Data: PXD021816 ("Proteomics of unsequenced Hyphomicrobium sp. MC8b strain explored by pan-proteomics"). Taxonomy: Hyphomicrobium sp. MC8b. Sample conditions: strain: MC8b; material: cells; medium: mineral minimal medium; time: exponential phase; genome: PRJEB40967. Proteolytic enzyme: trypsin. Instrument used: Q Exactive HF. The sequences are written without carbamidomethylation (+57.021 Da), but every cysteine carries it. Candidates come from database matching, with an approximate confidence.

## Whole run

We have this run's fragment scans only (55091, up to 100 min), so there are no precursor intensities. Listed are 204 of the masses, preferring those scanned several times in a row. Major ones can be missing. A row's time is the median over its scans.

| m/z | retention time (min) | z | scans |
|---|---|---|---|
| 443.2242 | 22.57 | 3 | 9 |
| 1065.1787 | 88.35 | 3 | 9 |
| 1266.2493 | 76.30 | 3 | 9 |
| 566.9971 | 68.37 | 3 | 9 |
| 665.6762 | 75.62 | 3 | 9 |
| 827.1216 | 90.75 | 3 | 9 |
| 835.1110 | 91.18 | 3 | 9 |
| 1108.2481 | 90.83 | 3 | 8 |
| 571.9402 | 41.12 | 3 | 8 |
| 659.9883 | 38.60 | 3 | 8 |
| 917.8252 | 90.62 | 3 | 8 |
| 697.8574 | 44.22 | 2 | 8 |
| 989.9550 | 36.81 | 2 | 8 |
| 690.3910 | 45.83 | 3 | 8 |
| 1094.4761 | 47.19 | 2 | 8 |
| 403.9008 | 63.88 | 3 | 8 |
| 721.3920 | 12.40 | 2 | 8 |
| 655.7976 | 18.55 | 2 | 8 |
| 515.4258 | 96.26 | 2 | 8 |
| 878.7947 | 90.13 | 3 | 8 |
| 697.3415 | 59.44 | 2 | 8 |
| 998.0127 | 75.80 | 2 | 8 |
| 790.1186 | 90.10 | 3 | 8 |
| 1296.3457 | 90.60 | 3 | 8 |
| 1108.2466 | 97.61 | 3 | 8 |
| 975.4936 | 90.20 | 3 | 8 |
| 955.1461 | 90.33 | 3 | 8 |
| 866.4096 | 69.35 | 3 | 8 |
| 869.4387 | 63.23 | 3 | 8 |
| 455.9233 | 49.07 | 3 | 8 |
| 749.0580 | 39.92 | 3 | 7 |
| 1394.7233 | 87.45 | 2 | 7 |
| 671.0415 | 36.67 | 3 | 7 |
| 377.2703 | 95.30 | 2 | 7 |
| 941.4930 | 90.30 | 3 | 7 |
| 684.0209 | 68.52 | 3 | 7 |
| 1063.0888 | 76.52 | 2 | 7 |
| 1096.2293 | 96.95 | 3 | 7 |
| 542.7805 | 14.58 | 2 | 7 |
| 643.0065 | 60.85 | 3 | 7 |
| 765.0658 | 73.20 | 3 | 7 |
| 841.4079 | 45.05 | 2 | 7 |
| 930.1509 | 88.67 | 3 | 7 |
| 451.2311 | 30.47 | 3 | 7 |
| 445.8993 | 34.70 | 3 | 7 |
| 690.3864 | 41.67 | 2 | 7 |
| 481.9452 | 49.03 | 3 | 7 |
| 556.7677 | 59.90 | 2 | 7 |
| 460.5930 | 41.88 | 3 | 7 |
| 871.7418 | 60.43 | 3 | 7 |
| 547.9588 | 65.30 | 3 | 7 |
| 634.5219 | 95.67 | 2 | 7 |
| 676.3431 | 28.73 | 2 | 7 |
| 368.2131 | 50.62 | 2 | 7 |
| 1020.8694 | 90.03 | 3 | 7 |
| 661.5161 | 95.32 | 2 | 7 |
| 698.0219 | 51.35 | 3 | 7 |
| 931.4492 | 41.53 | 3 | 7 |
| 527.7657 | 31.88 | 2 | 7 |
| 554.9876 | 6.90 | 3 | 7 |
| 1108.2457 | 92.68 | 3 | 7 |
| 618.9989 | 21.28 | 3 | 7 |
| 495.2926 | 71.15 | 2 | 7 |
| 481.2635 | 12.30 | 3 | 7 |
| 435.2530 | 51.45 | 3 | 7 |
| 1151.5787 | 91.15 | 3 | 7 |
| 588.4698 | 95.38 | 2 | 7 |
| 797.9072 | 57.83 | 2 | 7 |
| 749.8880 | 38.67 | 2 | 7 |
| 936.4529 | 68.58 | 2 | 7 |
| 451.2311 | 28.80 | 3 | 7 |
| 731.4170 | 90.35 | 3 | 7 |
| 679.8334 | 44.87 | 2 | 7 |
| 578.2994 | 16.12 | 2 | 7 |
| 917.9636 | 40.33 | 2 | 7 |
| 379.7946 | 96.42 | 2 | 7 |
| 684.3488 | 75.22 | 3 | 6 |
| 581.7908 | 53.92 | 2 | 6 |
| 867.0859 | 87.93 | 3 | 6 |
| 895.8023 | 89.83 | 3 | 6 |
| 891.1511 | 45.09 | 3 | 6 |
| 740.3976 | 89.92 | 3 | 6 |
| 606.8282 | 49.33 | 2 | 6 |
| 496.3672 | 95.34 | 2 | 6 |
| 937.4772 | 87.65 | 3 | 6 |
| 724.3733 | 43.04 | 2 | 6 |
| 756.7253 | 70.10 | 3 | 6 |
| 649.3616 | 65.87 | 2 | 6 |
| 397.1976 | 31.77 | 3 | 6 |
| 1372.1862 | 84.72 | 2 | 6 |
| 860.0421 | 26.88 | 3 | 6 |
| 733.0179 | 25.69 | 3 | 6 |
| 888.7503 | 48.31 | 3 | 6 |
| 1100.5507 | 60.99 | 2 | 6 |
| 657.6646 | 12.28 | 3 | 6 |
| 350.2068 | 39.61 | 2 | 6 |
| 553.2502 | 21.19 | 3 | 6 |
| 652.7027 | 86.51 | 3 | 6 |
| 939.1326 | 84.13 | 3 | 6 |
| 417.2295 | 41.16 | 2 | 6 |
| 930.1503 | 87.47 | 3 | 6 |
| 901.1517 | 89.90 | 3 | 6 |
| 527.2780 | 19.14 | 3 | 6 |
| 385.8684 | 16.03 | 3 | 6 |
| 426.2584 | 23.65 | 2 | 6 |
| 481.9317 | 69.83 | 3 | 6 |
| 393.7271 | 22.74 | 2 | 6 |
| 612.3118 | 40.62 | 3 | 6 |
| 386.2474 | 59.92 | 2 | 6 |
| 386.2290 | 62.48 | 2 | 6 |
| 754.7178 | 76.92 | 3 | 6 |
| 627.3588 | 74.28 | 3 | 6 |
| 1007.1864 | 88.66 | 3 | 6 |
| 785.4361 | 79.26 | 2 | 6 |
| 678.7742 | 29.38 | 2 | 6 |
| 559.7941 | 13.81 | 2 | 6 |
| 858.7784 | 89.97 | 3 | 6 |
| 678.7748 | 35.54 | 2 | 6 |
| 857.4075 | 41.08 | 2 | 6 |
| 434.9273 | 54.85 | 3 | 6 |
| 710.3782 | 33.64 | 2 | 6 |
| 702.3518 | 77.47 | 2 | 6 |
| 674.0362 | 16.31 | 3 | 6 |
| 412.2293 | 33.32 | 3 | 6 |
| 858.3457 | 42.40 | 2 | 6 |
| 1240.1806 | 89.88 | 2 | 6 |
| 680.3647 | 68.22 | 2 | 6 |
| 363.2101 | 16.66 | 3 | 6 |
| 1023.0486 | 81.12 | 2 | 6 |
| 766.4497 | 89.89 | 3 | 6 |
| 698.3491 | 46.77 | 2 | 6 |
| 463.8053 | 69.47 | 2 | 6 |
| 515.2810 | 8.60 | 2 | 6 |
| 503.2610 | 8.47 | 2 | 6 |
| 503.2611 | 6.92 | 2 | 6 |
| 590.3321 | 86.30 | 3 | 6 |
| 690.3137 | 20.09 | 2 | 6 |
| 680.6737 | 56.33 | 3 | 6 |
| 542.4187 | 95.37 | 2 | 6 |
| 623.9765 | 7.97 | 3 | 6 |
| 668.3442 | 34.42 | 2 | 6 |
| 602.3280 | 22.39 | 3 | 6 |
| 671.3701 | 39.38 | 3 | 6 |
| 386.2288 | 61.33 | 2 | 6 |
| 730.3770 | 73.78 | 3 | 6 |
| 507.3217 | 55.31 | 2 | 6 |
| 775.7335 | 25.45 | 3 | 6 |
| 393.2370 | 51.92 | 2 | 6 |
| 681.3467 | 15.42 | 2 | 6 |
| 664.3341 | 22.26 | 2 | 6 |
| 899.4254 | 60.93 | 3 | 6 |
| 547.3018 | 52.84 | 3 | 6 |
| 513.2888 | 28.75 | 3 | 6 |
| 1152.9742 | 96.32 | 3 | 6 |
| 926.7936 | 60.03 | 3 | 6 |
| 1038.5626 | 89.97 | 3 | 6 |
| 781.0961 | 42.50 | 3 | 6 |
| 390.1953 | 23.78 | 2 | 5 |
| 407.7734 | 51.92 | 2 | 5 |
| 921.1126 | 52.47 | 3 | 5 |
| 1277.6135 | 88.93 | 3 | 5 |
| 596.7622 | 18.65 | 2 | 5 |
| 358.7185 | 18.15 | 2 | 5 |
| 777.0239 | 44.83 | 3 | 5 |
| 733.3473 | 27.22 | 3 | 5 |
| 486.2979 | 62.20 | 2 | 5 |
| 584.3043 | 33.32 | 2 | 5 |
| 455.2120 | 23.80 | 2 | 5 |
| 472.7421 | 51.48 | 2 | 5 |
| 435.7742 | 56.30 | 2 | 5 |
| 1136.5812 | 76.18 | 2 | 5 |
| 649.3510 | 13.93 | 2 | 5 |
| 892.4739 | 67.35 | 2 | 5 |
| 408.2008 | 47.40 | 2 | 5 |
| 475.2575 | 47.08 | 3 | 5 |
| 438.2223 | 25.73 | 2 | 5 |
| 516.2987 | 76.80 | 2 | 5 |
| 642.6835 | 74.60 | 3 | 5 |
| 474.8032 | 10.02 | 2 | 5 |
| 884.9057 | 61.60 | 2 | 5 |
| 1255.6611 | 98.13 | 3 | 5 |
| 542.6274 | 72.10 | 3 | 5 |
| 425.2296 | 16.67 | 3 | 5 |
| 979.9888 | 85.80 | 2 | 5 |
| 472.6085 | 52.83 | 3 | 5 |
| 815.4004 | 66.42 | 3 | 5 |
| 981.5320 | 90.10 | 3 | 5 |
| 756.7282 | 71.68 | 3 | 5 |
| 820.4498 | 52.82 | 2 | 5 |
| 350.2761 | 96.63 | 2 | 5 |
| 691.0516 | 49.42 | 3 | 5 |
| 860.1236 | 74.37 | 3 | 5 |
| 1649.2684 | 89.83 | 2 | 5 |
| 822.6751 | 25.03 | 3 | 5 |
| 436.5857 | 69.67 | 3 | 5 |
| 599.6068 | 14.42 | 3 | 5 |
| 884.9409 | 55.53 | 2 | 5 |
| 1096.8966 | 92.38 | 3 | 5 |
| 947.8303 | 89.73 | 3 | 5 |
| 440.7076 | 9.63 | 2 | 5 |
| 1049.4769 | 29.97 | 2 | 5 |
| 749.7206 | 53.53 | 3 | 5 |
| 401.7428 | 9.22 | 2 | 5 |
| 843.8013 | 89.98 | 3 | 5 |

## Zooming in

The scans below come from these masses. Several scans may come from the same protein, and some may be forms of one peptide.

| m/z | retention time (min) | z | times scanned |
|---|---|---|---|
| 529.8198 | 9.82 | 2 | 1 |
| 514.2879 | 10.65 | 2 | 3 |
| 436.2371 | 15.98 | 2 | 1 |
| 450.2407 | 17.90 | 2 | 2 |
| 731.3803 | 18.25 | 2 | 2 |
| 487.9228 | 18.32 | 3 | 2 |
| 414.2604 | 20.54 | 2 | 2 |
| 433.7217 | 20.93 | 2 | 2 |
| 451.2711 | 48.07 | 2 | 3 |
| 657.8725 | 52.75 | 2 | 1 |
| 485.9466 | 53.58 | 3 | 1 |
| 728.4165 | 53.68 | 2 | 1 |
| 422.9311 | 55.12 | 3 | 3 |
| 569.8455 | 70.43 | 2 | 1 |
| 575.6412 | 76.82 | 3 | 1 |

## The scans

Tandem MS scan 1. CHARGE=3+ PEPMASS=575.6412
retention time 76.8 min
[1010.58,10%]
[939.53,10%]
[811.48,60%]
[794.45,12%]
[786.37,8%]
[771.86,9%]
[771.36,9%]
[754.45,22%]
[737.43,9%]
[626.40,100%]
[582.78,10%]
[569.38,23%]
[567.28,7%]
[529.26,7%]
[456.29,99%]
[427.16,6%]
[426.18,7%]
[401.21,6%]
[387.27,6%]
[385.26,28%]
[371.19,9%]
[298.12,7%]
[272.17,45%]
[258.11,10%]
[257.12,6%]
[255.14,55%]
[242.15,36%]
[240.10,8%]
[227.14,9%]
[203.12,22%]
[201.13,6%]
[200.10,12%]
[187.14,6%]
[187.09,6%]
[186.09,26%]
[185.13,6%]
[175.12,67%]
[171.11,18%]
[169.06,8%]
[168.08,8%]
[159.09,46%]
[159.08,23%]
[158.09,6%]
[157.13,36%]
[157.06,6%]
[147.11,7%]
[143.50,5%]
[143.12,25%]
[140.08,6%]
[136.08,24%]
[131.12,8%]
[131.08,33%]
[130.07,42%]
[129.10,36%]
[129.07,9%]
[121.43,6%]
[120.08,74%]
Interpretation: SALQEWAQGQGLALPR
How sure: 99%
Ions assigned:
m/z 131.08: a_2
m/z 143.12: int GL-28
m/z 157.13: int AL-28
m/z 158.09: y_1-17
m/z 159.08: b_2
m/z 159.09: imm W
m/z 171.11: int GL
m/z 175.12: y_1
m/z 185.13: int AL
m/z 186.09: int QG
m/z 200.10: int AQ
m/z 240.10: int QE-18
m/z 242.15: int LQ
m/z 255.14: y_2-17
m/z 257.12: int AQG
m/z 258.11: int QE
m/z 272.17: y_2
m/z 371.19: int LQE
m/z 385.26: y_3
m/z 456.29: y_4
m/z 529.26: b_5
m/z 569.38: y_5
m/z 626.40: y_6
m/z 737.43: y_7-17
m/z 754.45: y_7
m/z 786.37: b_7
m/z 794.45: y_8-17
m/z 811.48: y_8
m/z 939.53: y_9
m/z 1010.58: y_10

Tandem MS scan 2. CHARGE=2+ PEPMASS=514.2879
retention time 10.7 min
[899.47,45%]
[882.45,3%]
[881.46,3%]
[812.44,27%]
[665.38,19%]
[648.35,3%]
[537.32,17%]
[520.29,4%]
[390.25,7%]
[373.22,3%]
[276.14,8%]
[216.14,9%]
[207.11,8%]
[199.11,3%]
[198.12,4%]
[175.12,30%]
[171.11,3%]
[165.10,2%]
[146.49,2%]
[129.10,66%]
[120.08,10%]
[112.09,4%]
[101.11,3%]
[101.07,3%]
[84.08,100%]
Interpretation: KSFQFSKR
How sure: 99%
Ions assigned:
m/z 84.08: imm K-17
m/z 101.07: imm Q
m/z 101.11: a_1
m/z 112.09: imm R-17
m/z 120.08: imm F
m/z 175.12: y_1
m/z 198.12: b_2-18
m/z 199.11: b_2-17
m/z 216.14: b_2
m/z 276.14: int FQ
m/z 373.22: y_3-17
m/z 390.25: y_3
m/z 520.29: y_4-17
m/z 537.32: y_4
m/z 648.35: y_5-17
m/z 665.38: y_5
m/z 812.44: y_6
m/z 881.46: y_7-18
m/z 882.45: y_7-17
m/z 899.47: y_7

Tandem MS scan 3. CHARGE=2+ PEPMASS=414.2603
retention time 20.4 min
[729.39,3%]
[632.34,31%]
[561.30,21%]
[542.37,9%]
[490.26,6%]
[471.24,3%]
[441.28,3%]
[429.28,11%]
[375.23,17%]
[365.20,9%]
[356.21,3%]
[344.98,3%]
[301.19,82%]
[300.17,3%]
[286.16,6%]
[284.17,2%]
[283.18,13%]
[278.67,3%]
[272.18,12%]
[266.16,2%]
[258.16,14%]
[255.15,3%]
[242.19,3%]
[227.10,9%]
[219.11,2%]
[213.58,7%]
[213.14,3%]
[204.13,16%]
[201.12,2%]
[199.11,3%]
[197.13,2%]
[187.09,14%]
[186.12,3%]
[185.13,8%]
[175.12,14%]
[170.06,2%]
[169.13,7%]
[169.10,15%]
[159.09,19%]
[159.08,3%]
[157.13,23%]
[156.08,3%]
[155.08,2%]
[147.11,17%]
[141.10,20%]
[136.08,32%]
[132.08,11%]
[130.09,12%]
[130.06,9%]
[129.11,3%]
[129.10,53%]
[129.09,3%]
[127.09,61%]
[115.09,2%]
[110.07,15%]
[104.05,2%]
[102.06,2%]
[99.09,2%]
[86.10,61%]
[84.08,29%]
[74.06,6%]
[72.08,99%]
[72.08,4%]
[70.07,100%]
Interpretation: VWLKPGK
How sure: 95%
Ions assigned:
m/z 70.07: imm P
m/z 72.08: imm V
m/z 84.08: imm K-17
m/z 86.10: imm L/I
m/z 127.09: int PG-28
m/z 129.10: y_1-18
m/z 130.09: y_1-17
m/z 147.11: y_1
m/z 155.08: int PG
m/z 159.09: imm W
m/z 186.12: y_2-18
m/z 204.13: y_2
m/z 242.19: int LK
m/z 258.16: a_2
m/z 283.18: y_3-18
m/z 286.16: b_2
m/z 301.19: y_3
m/z 356.21: y_6-17(2+)
m/z 429.28: y_4
m/z 542.37: y_5
Another precursor seems to contribute: VPAADSIR, charge 2, m/z 414.73; its peaks: y_1 175.12, b_2 197.13, y_3 375.23, y_4 490.26, y_5 561.30, y_6 632.34, y_7 729.39

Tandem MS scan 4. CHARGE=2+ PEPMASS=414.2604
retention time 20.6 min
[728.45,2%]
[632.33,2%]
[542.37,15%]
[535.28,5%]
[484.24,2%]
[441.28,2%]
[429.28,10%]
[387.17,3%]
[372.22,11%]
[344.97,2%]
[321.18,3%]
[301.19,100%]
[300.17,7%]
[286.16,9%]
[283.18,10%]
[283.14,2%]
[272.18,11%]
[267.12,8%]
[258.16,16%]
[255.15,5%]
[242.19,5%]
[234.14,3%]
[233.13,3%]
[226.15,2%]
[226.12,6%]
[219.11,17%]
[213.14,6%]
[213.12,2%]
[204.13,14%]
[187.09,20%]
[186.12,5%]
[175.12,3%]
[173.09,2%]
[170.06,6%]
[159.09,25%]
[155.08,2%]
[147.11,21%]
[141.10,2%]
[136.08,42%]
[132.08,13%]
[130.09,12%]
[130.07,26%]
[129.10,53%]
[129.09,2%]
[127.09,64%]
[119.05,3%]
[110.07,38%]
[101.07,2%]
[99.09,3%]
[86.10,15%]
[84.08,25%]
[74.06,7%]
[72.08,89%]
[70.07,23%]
Same precursor as scan 3 and at about the same time. Shared peaks include that scan's b_2, y_1, y_2, y_3, y_4 and y_5.
Interpretation: VWLKPGK
How sure: 99%
Ions assigned:
m/z 70.07: imm P
m/z 72.08: imm V
m/z 84.08: imm K-17
m/z 86.10: imm L/I
m/z 127.09: int PG-28
m/z 129.10: y_1-18
m/z 130.09: y_1-17
m/z 147.11: y_1
m/z 155.08: int PG
m/z 159.09: imm W
m/z 186.12: y_2-18
m/z 204.13: y_2
m/z 226.15: int KP
m/z 242.19: int LK
m/z 258.16: a_2
m/z 272.18: int WL-28
m/z 283.18: y_3-18
m/z 286.16: b_2
m/z 300.17: int WL
m/z 301.19: y_3
m/z 429.28: y_4
m/z 542.37: y_5
m/z 728.45: y_6

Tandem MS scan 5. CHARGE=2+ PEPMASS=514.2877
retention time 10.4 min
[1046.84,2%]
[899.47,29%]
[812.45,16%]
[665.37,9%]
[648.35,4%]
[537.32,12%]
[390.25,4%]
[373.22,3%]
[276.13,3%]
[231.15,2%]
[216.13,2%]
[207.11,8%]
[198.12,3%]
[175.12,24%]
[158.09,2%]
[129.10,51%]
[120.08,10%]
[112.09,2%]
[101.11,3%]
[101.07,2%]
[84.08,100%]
Same precursor as scan 2 and at about the same time. Shared peaks include that scan's b_2, y_1, y_3, y_4, y_5, y_6 and y_7.
Interpretation: KSFQFSKR
How sure: 99%
Ions assigned:
m/z 84.08: imm K-17
m/z 101.07: imm Q
m/z 101.11: a_1
m/z 112.09: imm R-17
m/z 120.08: imm F
m/z 158.09: y_1-17
m/z 175.12: y_1
m/z 198.12: b_2-18
m/z 216.13: b_2
m/z 276.13: int FQ
m/z 373.22: y_3-17
m/z 390.25: y_3
m/z 537.32: y_4
m/z 648.35: y_5-17
m/z 665.37: y_5
m/z 812.45: y_6
m/z 899.47: y_7

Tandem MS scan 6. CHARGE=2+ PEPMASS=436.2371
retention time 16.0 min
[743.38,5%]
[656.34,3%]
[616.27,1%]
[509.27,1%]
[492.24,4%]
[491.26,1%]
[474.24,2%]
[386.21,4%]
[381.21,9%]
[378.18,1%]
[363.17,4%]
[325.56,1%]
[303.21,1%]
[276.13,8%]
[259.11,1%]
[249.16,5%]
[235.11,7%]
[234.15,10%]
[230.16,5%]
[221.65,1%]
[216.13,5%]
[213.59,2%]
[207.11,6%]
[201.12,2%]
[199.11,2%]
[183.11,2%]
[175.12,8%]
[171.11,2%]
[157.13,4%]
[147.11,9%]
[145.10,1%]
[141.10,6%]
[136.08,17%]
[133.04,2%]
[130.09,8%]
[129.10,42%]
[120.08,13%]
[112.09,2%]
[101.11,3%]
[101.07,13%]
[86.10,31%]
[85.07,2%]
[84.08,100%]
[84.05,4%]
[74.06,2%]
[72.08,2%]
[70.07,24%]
Compared with scan 5, this peptide measures about 156.10 Da lighter. Recurring here: scan 5's b_2. Moved by the same mass: that scan's y_3 to 234.15 (y_2 here), y_4 to 381.21 (y_3 here), y_5 to 509.27 (y_4 here), y_6 to 656.34 (y_5 here), y_7 to 743.38 (y_6 here).
Interpretation: KSFQFSK
How sure: 99%
Ions assigned:
m/z 84.05: imm Q-17
m/z 84.08: imm K-17
m/z 101.07: imm Q
m/z 101.11: a_1
m/z 120.08: imm F
m/z 129.10: y_1-18
m/z 130.09: y_1-17
m/z 147.11: y_1
m/z 199.11: b_2-17
m/z 216.13: b_2
m/z 234.15: y_2
m/z 381.21: y_3
m/z 474.24: b_4-17
m/z 491.26: b_4
m/z 492.24: y_4-17
m/z 509.27: y_4
m/z 656.34: y_5
m/z 743.38: y_6

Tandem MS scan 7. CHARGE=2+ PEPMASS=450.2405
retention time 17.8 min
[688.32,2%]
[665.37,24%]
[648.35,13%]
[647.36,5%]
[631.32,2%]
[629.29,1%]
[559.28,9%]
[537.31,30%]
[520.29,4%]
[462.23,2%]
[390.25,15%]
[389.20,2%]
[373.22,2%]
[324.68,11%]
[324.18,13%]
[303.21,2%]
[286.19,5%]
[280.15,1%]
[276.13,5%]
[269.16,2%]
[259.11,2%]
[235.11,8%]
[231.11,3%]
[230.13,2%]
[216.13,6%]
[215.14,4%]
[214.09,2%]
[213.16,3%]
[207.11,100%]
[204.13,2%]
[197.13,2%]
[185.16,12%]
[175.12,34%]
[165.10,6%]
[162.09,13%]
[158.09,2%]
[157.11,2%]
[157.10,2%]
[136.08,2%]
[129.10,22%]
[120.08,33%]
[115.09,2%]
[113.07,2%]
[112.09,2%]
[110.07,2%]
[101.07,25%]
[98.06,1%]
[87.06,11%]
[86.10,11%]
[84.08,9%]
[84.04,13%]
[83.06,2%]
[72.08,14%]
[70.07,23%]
Compared with scan 5, the neutral mass is about 128.09 Da lighter. Shared peaks include scan 5's y_1, y_3, y_4 and y_5.
Interpretation: SFQFSKR
How sure: 99%
Ions assigned:
m/z 84.04: imm Q-17
m/z 84.08: imm K-17
m/z 101.07: imm Q
m/z 112.09: imm R-17
m/z 120.08: imm F
m/z 157.11: y_1-18
m/z 158.09: y_1-17
m/z 175.12: y_1
m/z 207.11: a_2
m/z 216.13: int SK
m/z 235.11: b_2
m/z 269.16: y_4(2+)
m/z 276.13: int FQ
m/z 286.19: y_2-17
m/z 303.21: y_2
m/z 324.18: y_5-18(2+)
m/z 324.68: y_5-17(2+)
m/z 373.22: y_3-17
m/z 390.25: y_3
m/z 520.29: y_4-17
m/z 537.31: y_4
m/z 647.36: y_5-18
m/z 648.35: y_5-17
m/z 665.37: y_5

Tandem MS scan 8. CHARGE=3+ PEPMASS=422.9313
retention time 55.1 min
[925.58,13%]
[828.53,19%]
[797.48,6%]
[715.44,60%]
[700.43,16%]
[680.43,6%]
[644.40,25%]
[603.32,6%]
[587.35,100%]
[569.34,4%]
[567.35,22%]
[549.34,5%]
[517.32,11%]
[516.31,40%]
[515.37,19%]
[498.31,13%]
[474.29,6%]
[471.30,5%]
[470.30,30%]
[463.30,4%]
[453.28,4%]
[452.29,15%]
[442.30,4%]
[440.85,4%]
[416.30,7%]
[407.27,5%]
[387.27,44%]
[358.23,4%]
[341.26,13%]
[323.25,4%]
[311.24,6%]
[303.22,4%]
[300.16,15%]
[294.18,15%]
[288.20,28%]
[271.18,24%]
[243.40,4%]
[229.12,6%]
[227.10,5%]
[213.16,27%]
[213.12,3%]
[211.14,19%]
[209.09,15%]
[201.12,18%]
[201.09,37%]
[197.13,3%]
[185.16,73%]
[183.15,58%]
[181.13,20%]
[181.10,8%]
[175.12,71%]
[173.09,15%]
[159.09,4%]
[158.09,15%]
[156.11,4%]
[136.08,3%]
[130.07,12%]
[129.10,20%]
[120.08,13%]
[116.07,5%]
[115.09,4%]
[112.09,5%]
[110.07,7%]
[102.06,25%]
Interpretation: KLVEPIAEVLR
How sure: 99%
Ions assigned:
m/z 102.06: imm E
m/z 112.09: imm R-17
m/z 158.09: y_1-17
m/z 173.09: int AE-28
m/z 175.12: y_1
m/z 183.15: int PI-28
m/z 185.16: int LV-28
m/z 201.09: int AE
m/z 201.12: int VE-28
m/z 209.09: int EP-18
m/z 211.14: int PI
m/z 213.16: int LV
m/z 227.10: int EP
m/z 229.12: int VE
m/z 271.18: y_2-17
m/z 288.20: y_2
m/z 294.18: y_5(2+)
m/z 300.16: int AEV
m/z 323.25: b_3-18
m/z 341.26: b_3
m/z 387.27: y_3
m/z 452.29: b_4-18
m/z 470.30: b_4
m/z 498.31: y_4-18
m/z 516.31: y_4
m/z 549.34: b_5-18
m/z 567.35: b_5
m/z 569.34: y_5-18
m/z 587.35: y_5
m/z 680.43: b_6
m/z 700.43: y_6
m/z 797.48: y_7

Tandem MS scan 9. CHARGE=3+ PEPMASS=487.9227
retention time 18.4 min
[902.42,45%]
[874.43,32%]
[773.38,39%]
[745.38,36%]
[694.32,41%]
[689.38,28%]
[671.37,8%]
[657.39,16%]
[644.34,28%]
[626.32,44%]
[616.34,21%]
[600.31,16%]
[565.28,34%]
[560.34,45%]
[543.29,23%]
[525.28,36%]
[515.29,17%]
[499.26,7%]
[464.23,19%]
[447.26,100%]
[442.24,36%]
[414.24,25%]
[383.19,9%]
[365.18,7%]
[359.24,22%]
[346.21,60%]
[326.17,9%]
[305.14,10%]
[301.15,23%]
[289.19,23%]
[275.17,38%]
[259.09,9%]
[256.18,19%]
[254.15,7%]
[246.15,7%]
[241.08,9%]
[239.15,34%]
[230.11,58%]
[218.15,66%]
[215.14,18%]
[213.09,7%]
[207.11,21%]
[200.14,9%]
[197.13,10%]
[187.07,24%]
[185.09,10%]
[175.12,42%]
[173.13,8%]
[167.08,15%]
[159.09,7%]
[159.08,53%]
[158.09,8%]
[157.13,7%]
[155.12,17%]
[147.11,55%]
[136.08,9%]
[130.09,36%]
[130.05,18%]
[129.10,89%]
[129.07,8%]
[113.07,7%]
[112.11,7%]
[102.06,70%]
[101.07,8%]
Interpretation: VRGETTEEITGAAK
How sure: 99%
Ions assigned:
m/z 101.07: int GA-28
m/z 102.06: imm E
m/z 129.07: int GA
m/z 129.10: y_1-18
m/z 130.09: y_1-17
m/z 147.11: y_1
m/z 159.08: int TG
m/z 187.07: int GE
m/z 197.13: int IT-18
m/z 200.14: y_2-18
m/z 215.14: int IT
m/z 218.15: y_2
m/z 230.11: int TGA
m/z 239.15: b_2-17
m/z 241.08: int EE-18
m/z 256.18: b_2
m/z 259.09: int EE
m/z 289.19: y_3
m/z 301.15: int TGAA
m/z 346.21: y_4
m/z 414.24: a_4
m/z 442.24: b_4
m/z 447.26: y_5
m/z 515.29: a_5
m/z 525.28: b_5-18
m/z 543.29: b_5
m/z 560.34: y_6
m/z 616.34: a_6
m/z 626.32: b_6-18
m/z 644.34: b_6
m/z 671.37: y_7-18
m/z 689.38: y_7
m/z 745.38: a_7
m/z 773.38: b_7
m/z 874.43: a_8
m/z 902.42: b_8

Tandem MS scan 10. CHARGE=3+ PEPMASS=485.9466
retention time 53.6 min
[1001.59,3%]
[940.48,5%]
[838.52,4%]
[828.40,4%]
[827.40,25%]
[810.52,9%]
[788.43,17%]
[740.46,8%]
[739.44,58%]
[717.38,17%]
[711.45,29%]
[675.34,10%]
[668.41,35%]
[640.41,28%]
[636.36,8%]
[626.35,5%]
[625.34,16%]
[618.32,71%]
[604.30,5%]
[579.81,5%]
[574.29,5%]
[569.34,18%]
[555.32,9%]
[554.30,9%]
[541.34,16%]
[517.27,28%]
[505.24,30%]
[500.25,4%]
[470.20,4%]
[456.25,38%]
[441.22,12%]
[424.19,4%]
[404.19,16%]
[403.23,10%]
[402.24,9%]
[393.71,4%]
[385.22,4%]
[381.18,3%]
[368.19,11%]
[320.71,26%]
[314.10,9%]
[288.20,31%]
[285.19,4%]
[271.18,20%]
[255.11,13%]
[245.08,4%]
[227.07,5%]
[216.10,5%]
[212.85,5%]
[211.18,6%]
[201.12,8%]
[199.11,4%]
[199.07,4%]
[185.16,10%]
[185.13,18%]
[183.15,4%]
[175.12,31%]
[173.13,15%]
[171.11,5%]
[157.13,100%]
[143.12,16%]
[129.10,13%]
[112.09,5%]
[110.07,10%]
Interpretation: ALDRLVAVTNERV
How sure: 99%
Ions assigned:
m/z 112.09: imm R-17
m/z 143.12: int VA-28
m/z 157.13: a_2
m/z 171.11: int VA
m/z 173.13: int VT-28
m/z 185.13: b_2
m/z 201.12: int VT
m/z 216.10: int TN
m/z 385.22: y_3-18
m/z 403.23: y_3
m/z 456.25: b_4
m/z 500.25: y_4-17
m/z 517.27: y_4
m/z 541.34: a_5
m/z 569.34: b_5
m/z 618.32: y_5
m/z 636.36: y_11(2+)
m/z 668.41: b_6
m/z 711.45: a_7
m/z 717.38: y_6
m/z 739.44: b_7
m/z 788.43: y_7
m/z 810.52: a_8
m/z 838.52: b_8

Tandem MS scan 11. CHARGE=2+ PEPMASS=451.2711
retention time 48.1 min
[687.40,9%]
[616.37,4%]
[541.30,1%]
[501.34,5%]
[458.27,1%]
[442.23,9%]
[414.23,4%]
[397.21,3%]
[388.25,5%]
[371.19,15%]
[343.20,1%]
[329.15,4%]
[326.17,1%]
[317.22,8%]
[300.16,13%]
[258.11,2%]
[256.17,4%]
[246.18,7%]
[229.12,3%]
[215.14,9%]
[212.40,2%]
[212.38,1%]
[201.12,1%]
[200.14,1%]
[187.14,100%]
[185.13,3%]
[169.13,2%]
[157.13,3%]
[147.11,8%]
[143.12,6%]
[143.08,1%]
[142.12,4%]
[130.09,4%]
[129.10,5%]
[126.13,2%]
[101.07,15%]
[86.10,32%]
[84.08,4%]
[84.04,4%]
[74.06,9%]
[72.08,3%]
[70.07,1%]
Interpretation: TLADLAAVK
How sure: 99%
Ions assigned:
m/z 72.08: imm V
m/z 74.06: a_1
m/z 84.08: imm K-17
m/z 86.10: imm L/I
m/z 129.10: y_1-18
m/z 130.09: y_1-17
m/z 143.08: int AA
m/z 147.11: y_1
m/z 157.13: int LA-28
m/z 185.13: int LA
m/z 187.14: a_2
m/z 201.12: int DL-28
m/z 215.14: b_2
m/z 229.12: int DL
m/z 246.18: y_2
m/z 256.17: int LAA
m/z 300.16: int LAD
m/z 317.22: y_3
m/z 371.19: int ADLA
m/z 388.25: y_4
m/z 501.34: y_5
m/z 616.37: y_6
m/z 687.40: y_7

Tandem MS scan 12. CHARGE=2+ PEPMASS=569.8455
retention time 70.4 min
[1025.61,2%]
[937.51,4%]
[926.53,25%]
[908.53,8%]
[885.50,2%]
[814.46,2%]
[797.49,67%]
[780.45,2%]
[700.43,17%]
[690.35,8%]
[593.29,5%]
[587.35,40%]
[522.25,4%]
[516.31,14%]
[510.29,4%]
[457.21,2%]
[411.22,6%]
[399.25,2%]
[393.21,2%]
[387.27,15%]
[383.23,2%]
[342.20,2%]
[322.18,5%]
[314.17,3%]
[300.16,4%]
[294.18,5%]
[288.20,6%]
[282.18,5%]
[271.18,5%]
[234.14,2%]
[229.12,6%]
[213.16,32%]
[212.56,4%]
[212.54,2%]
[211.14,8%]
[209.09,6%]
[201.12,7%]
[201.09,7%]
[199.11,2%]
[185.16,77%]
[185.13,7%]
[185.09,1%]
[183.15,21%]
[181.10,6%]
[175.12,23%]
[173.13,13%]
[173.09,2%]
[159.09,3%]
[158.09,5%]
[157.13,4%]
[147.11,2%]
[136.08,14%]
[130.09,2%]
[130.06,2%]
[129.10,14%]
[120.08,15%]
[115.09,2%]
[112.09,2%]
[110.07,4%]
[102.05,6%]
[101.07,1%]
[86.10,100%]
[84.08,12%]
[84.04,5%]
Compared with scan 8, the neutral mass is about 128.10 Da lighter. Recurring here: scan 8's y_1, y_2, y_3, y_4, y_5, y_5(2+), y_6 and y_7. Moved by the same mass: that scan's b_3 to 213.16 (b_2 here), b_4 to 342.20 (b_3 here).
Interpretation: LVEPIAEVLR
How sure: 99%
Ions assigned:
m/z 84.04: imm E-18
m/z 86.10: imm L/I
m/z 102.05: imm E
m/z 112.09: imm R-17
m/z 157.13: int IA-28
m/z 158.09: y_1-17
m/z 173.09: int AE-28
m/z 175.12: y_1
m/z 183.15: int PI-28
m/z 185.13: int IA
m/z 185.16: a_2
m/z 201.09: int AE
m/z 201.12: int VE-28
m/z 211.14: int PI
m/z 213.16: b_2
m/z 229.12: int VE
m/z 271.18: y_2-17
m/z 282.18: int PIA
m/z 288.20: y_2
m/z 294.18: y_5(2+)
m/z 300.16: int AEV
m/z 314.17: int IAE
m/z 342.20: b_3
m/z 387.27: y_3
m/z 399.25: y_7(2+)
m/z 411.22: int EPIA
m/z 510.29: int PIAEV
m/z 516.31: y_4
m/z 587.35: y_5
m/z 700.43: y_6
m/z 780.45: y_7-17
m/z 797.49: y_7
m/z 908.53: y_8-18
m/z 926.53: y_8
m/z 1025.61: y_9

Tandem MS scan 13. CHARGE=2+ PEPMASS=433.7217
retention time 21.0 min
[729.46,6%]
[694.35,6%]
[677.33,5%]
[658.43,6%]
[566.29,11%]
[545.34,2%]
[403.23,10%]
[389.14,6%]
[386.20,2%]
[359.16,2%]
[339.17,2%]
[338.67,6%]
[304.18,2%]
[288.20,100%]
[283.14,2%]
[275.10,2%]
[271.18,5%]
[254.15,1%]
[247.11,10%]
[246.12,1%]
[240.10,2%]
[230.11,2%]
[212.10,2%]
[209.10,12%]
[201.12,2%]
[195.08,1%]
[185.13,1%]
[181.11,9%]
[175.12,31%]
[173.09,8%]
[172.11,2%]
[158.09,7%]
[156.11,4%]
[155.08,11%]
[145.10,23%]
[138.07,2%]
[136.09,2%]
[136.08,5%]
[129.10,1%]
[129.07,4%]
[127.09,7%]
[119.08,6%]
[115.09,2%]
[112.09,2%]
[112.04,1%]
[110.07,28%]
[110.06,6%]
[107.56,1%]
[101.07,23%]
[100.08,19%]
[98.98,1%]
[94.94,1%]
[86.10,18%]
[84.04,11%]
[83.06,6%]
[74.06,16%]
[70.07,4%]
Interpretation: ATQYDIR
How sure: 99%
Ions assigned:
m/z 74.06: imm T
m/z 84.04: imm Q-17
m/z 86.10: imm L/I
m/z 101.07: imm Q
m/z 112.09: imm R-17
m/z 136.08: imm Y
m/z 145.10: a_2
m/z 155.08: b_2-18
m/z 158.09: y_1-17
m/z 173.09: b_2
m/z 175.12: y_1
m/z 212.10: int TQ-18
m/z 230.11: int TQ
m/z 271.18: y_2-17
m/z 283.14: b_3-18
m/z 288.20: y_2
m/z 338.67: y_5-18(2+)
m/z 339.17: y_5-17(2+)
m/z 386.20: y_3-17
m/z 403.23: y_3
m/z 566.29: y_4
m/z 677.33: y_5-17
m/z 694.35: y_5

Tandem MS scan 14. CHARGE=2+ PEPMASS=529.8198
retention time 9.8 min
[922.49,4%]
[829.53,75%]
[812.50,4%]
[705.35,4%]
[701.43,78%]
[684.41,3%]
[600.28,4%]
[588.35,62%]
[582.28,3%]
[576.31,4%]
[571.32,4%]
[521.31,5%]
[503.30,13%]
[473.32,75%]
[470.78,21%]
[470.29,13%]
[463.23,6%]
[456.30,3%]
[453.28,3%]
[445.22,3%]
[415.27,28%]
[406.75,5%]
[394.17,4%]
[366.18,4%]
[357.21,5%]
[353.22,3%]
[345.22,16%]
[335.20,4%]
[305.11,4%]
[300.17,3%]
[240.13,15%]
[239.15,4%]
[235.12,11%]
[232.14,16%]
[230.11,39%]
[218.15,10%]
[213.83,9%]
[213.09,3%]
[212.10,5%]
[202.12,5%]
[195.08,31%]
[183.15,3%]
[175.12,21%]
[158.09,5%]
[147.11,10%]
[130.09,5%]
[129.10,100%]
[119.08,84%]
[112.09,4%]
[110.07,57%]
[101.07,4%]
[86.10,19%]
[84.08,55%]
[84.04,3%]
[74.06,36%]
Interpretation: TQKLDKLGR
How sure: 99%
Ions assigned:
m/z 74.06: a_1
m/z 84.04: imm Q-17
m/z 84.08: imm K-17
m/z 86.10: imm L/I
m/z 101.07: imm Q
m/z 112.09: imm R-17
m/z 158.09: y_1-17
m/z 175.12: y_1
m/z 202.12: a_2
m/z 212.10: b_2-18
m/z 213.09: b_2-17
m/z 230.11: b_2
m/z 232.14: y_2
m/z 345.22: y_3
m/z 357.21: int KLD
m/z 406.75: y_7-17(2+)
m/z 415.27: y_7(2+)
m/z 453.28: b_4-18
m/z 456.30: y_4-17
m/z 470.29: y_8-18(2+)
m/z 470.78: y_8-17(2+)
m/z 473.32: y_4
m/z 571.32: y_5-17
m/z 588.35: y_5
m/z 684.41: y_6-17
m/z 701.43: y_6
m/z 812.50: y_7-17
m/z 829.53: y_7

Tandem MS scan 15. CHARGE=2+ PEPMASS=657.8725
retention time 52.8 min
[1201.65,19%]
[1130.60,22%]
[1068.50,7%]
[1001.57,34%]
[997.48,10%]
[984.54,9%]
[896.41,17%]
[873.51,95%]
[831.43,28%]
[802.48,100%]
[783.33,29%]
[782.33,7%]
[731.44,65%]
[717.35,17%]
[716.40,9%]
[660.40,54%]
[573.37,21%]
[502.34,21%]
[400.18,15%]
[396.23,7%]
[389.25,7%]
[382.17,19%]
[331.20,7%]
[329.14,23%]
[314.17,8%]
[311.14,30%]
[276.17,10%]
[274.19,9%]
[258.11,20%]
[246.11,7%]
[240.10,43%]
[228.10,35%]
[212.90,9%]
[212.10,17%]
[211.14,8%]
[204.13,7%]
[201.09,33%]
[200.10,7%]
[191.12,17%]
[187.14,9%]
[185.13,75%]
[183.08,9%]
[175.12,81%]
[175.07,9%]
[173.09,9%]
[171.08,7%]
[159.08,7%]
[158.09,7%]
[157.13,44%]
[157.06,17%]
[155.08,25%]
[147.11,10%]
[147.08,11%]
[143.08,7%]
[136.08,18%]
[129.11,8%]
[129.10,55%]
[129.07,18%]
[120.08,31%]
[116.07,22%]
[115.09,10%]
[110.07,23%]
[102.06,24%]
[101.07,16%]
Interpretation: IAEQAAASALLTR
How sure: 99%
Ions assigned:
m/z 101.07: imm Q
m/z 102.06: imm E
m/z 115.09: int AA-28
m/z 129.11: imm R
m/z 143.08: int AA
m/z 157.13: a_2
m/z 158.09: y_1-17
m/z 159.08: int AS
m/z 173.09: int AE-28
m/z 175.12: y_1
m/z 183.08: int AE-18
m/z 185.13: b_2
m/z 200.10: int QA
m/z 201.09: int AE
m/z 240.10: int EQ-18
m/z 258.11: int EQ
m/z 276.17: y_2
m/z 311.14: int AEQ-18
m/z 314.17: b_3
m/z 329.14: int AEQ
m/z 389.25: y_3
m/z 400.18: int AEQA
m/z 502.34: y_4
m/z 573.37: y_5
m/z 660.40: y_6
m/z 731.44: y_7
m/z 802.48: y_8
m/z 873.51: y_9
m/z 984.54: y_10-17
m/z 1001.57: y_10
m/z 1130.60: y_11
m/z 1201.65: y_12

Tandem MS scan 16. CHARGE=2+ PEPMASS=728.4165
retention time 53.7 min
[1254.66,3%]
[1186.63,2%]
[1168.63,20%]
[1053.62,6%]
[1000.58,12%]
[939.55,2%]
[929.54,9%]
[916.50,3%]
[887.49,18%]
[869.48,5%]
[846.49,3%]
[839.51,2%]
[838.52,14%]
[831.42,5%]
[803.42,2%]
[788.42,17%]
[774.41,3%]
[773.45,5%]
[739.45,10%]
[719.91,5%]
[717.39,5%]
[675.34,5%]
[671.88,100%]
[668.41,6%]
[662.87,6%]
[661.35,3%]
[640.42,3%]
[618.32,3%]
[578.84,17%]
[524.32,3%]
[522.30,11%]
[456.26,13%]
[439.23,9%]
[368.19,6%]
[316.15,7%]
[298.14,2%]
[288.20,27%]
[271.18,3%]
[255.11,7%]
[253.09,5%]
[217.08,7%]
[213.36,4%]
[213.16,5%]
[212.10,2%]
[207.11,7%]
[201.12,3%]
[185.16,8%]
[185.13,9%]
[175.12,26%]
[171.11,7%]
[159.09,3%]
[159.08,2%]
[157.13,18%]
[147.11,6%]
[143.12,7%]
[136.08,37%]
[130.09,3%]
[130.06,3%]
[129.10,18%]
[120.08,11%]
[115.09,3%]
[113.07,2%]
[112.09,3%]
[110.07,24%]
Same neutral mass as scan 10, in a different charge state and at about the same time. Shared peaks include that scan's b_2, b_4, b_6, b_7, b_8, y_5, y_6 and y_7.
Interpretation: ALDRLVAVTNERV
How sure: 99%
Ions assigned:
m/z 112.09: imm R-17
m/z 157.13: a_2
m/z 185.13: b_2
m/z 439.23: b_4-17
m/z 456.26: b_4
m/z 578.84: y_10(2+)
m/z 618.32: y_5
m/z 640.42: a_6
m/z 661.35: b_12-17(2+)
m/z 668.41: b_6
m/z 717.39: y_6
m/z 719.91: parent-17(2+)
m/z 739.45: b_7
m/z 788.42: y_7
m/z 838.52: b_8
m/z 869.48: y_8-18
m/z 887.49: y_8
m/z 939.55: b_9
m/z 1000.58: y_9
m/z 1053.62: b_10
m/z 1254.66: y_11-17

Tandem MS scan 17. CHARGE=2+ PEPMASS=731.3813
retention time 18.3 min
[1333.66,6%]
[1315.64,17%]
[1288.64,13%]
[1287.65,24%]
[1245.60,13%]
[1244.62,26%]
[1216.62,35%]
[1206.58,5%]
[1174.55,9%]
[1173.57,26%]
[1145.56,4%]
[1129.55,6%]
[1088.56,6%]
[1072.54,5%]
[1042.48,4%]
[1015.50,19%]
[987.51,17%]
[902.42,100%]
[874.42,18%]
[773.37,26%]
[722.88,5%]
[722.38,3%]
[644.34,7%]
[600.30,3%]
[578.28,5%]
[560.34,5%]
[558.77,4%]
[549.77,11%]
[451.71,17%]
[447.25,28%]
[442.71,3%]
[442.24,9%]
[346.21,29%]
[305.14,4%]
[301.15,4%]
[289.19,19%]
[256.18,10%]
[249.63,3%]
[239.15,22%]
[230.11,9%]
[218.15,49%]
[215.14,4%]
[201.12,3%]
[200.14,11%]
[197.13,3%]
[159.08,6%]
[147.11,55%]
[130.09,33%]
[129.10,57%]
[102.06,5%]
Same neutral mass as scan 9, at another charge and at about the same time. The peaks in common include that scan's b_7, b_8, y_1, y_2, y_3, y_4, y_5 and y_6.
Interpretation: VRGETTEEITGAAK
How sure: 99%
Ions assigned:
m/z 102.06: imm E
m/z 129.10: y_1-18
m/z 130.09: y_1-17
m/z 147.11: y_1
m/z 159.08: int TG
m/z 197.13: int IT-18
m/z 200.14: y_2-18
m/z 201.12: y_2-17
m/z 215.14: int IT
m/z 218.15: y_2
m/z 230.11: int TGA
m/z 239.15: b_2-17
m/z 256.18: b_2
m/z 289.19: y_3
m/z 301.15: int TGAA
m/z 346.21: y_4
m/z 442.24: b_4
m/z 442.71: b_8-18(2+)
m/z 447.25: y_5
m/z 451.71: b_8(2+)
m/z 549.77: b_10-18(2+)
m/z 558.77: b_10(2+)
m/z 560.34: y_6
m/z 578.28: b_11-18(2+)
m/z 644.34: b_6
m/z 722.38: parent-18(2+)
m/z 722.88: parent-17(2+)
m/z 773.37: b_7
m/z 874.42: a_8
m/z 902.42: b_8
m/z 987.51: a_9
m/z 1015.50: b_9
m/z 1173.57: b_11
m/z 1206.58: y_12
m/z 1216.62: a_12
m/z 1244.62: b_12
m/z 1287.65: a_13
m/z 1315.64: b_13

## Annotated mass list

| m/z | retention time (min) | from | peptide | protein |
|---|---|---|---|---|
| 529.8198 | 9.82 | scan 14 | TQKLDKLGR | rpsI |
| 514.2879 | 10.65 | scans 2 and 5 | KSFQFSKR | rpsI |
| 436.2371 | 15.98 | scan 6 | KSFQFSK | rpsI |
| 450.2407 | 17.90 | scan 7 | SFQFSKR | rpsI |
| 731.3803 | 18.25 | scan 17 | VRGETTEEITGAAK | trpD |
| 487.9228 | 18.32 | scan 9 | VRGETTEEITGAAK | trpD |
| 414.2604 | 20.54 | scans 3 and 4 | VWLKPGK | rpsI |
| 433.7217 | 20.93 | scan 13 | ATQYDIR | rpsI |
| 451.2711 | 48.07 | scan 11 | TLADLAAVK | rpsI |
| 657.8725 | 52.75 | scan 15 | IAEQAAASALLTR | rnc |
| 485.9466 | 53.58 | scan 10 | ALDRLVAVTNERV | trpD |
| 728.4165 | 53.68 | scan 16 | ALDRLVAVTNERV | trpD |
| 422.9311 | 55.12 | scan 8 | KLVEPIAEVLR | trpD |
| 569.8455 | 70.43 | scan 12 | LVEPIAEVLR | trpD |
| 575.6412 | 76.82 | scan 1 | SALQEWAQGQGLALPR | rnc |

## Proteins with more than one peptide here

- Scans 1 and 15: 2 peptides of Ribonuclease 3 (rnc, A0A1I7N1T2, Hyphomicrobium facile). These scans cover residues 162-177 and 213-225 of its 235 residues.
- Scans 2, 3, 4, 5, 6, 7, 11, 13 and 14: 7 peptides of Small ribosomal subunit protein uS9 (rpsI, N0B3F2, Hyphomicrobium denitrificans). These scans cover residues 7-15, 26-34, 48-54, 87-93 and 152-159 of its 159 residues.
- Scans 8, 9, 10, 12, 16 and 17: 4 peptides of Anthranilate phosphoribosyltransferase (trpD, A0A1I7NWD1, Hyphomicrobium facile). These scans cover residues 58-71, 209-219 and 337-349 of its 349 residues.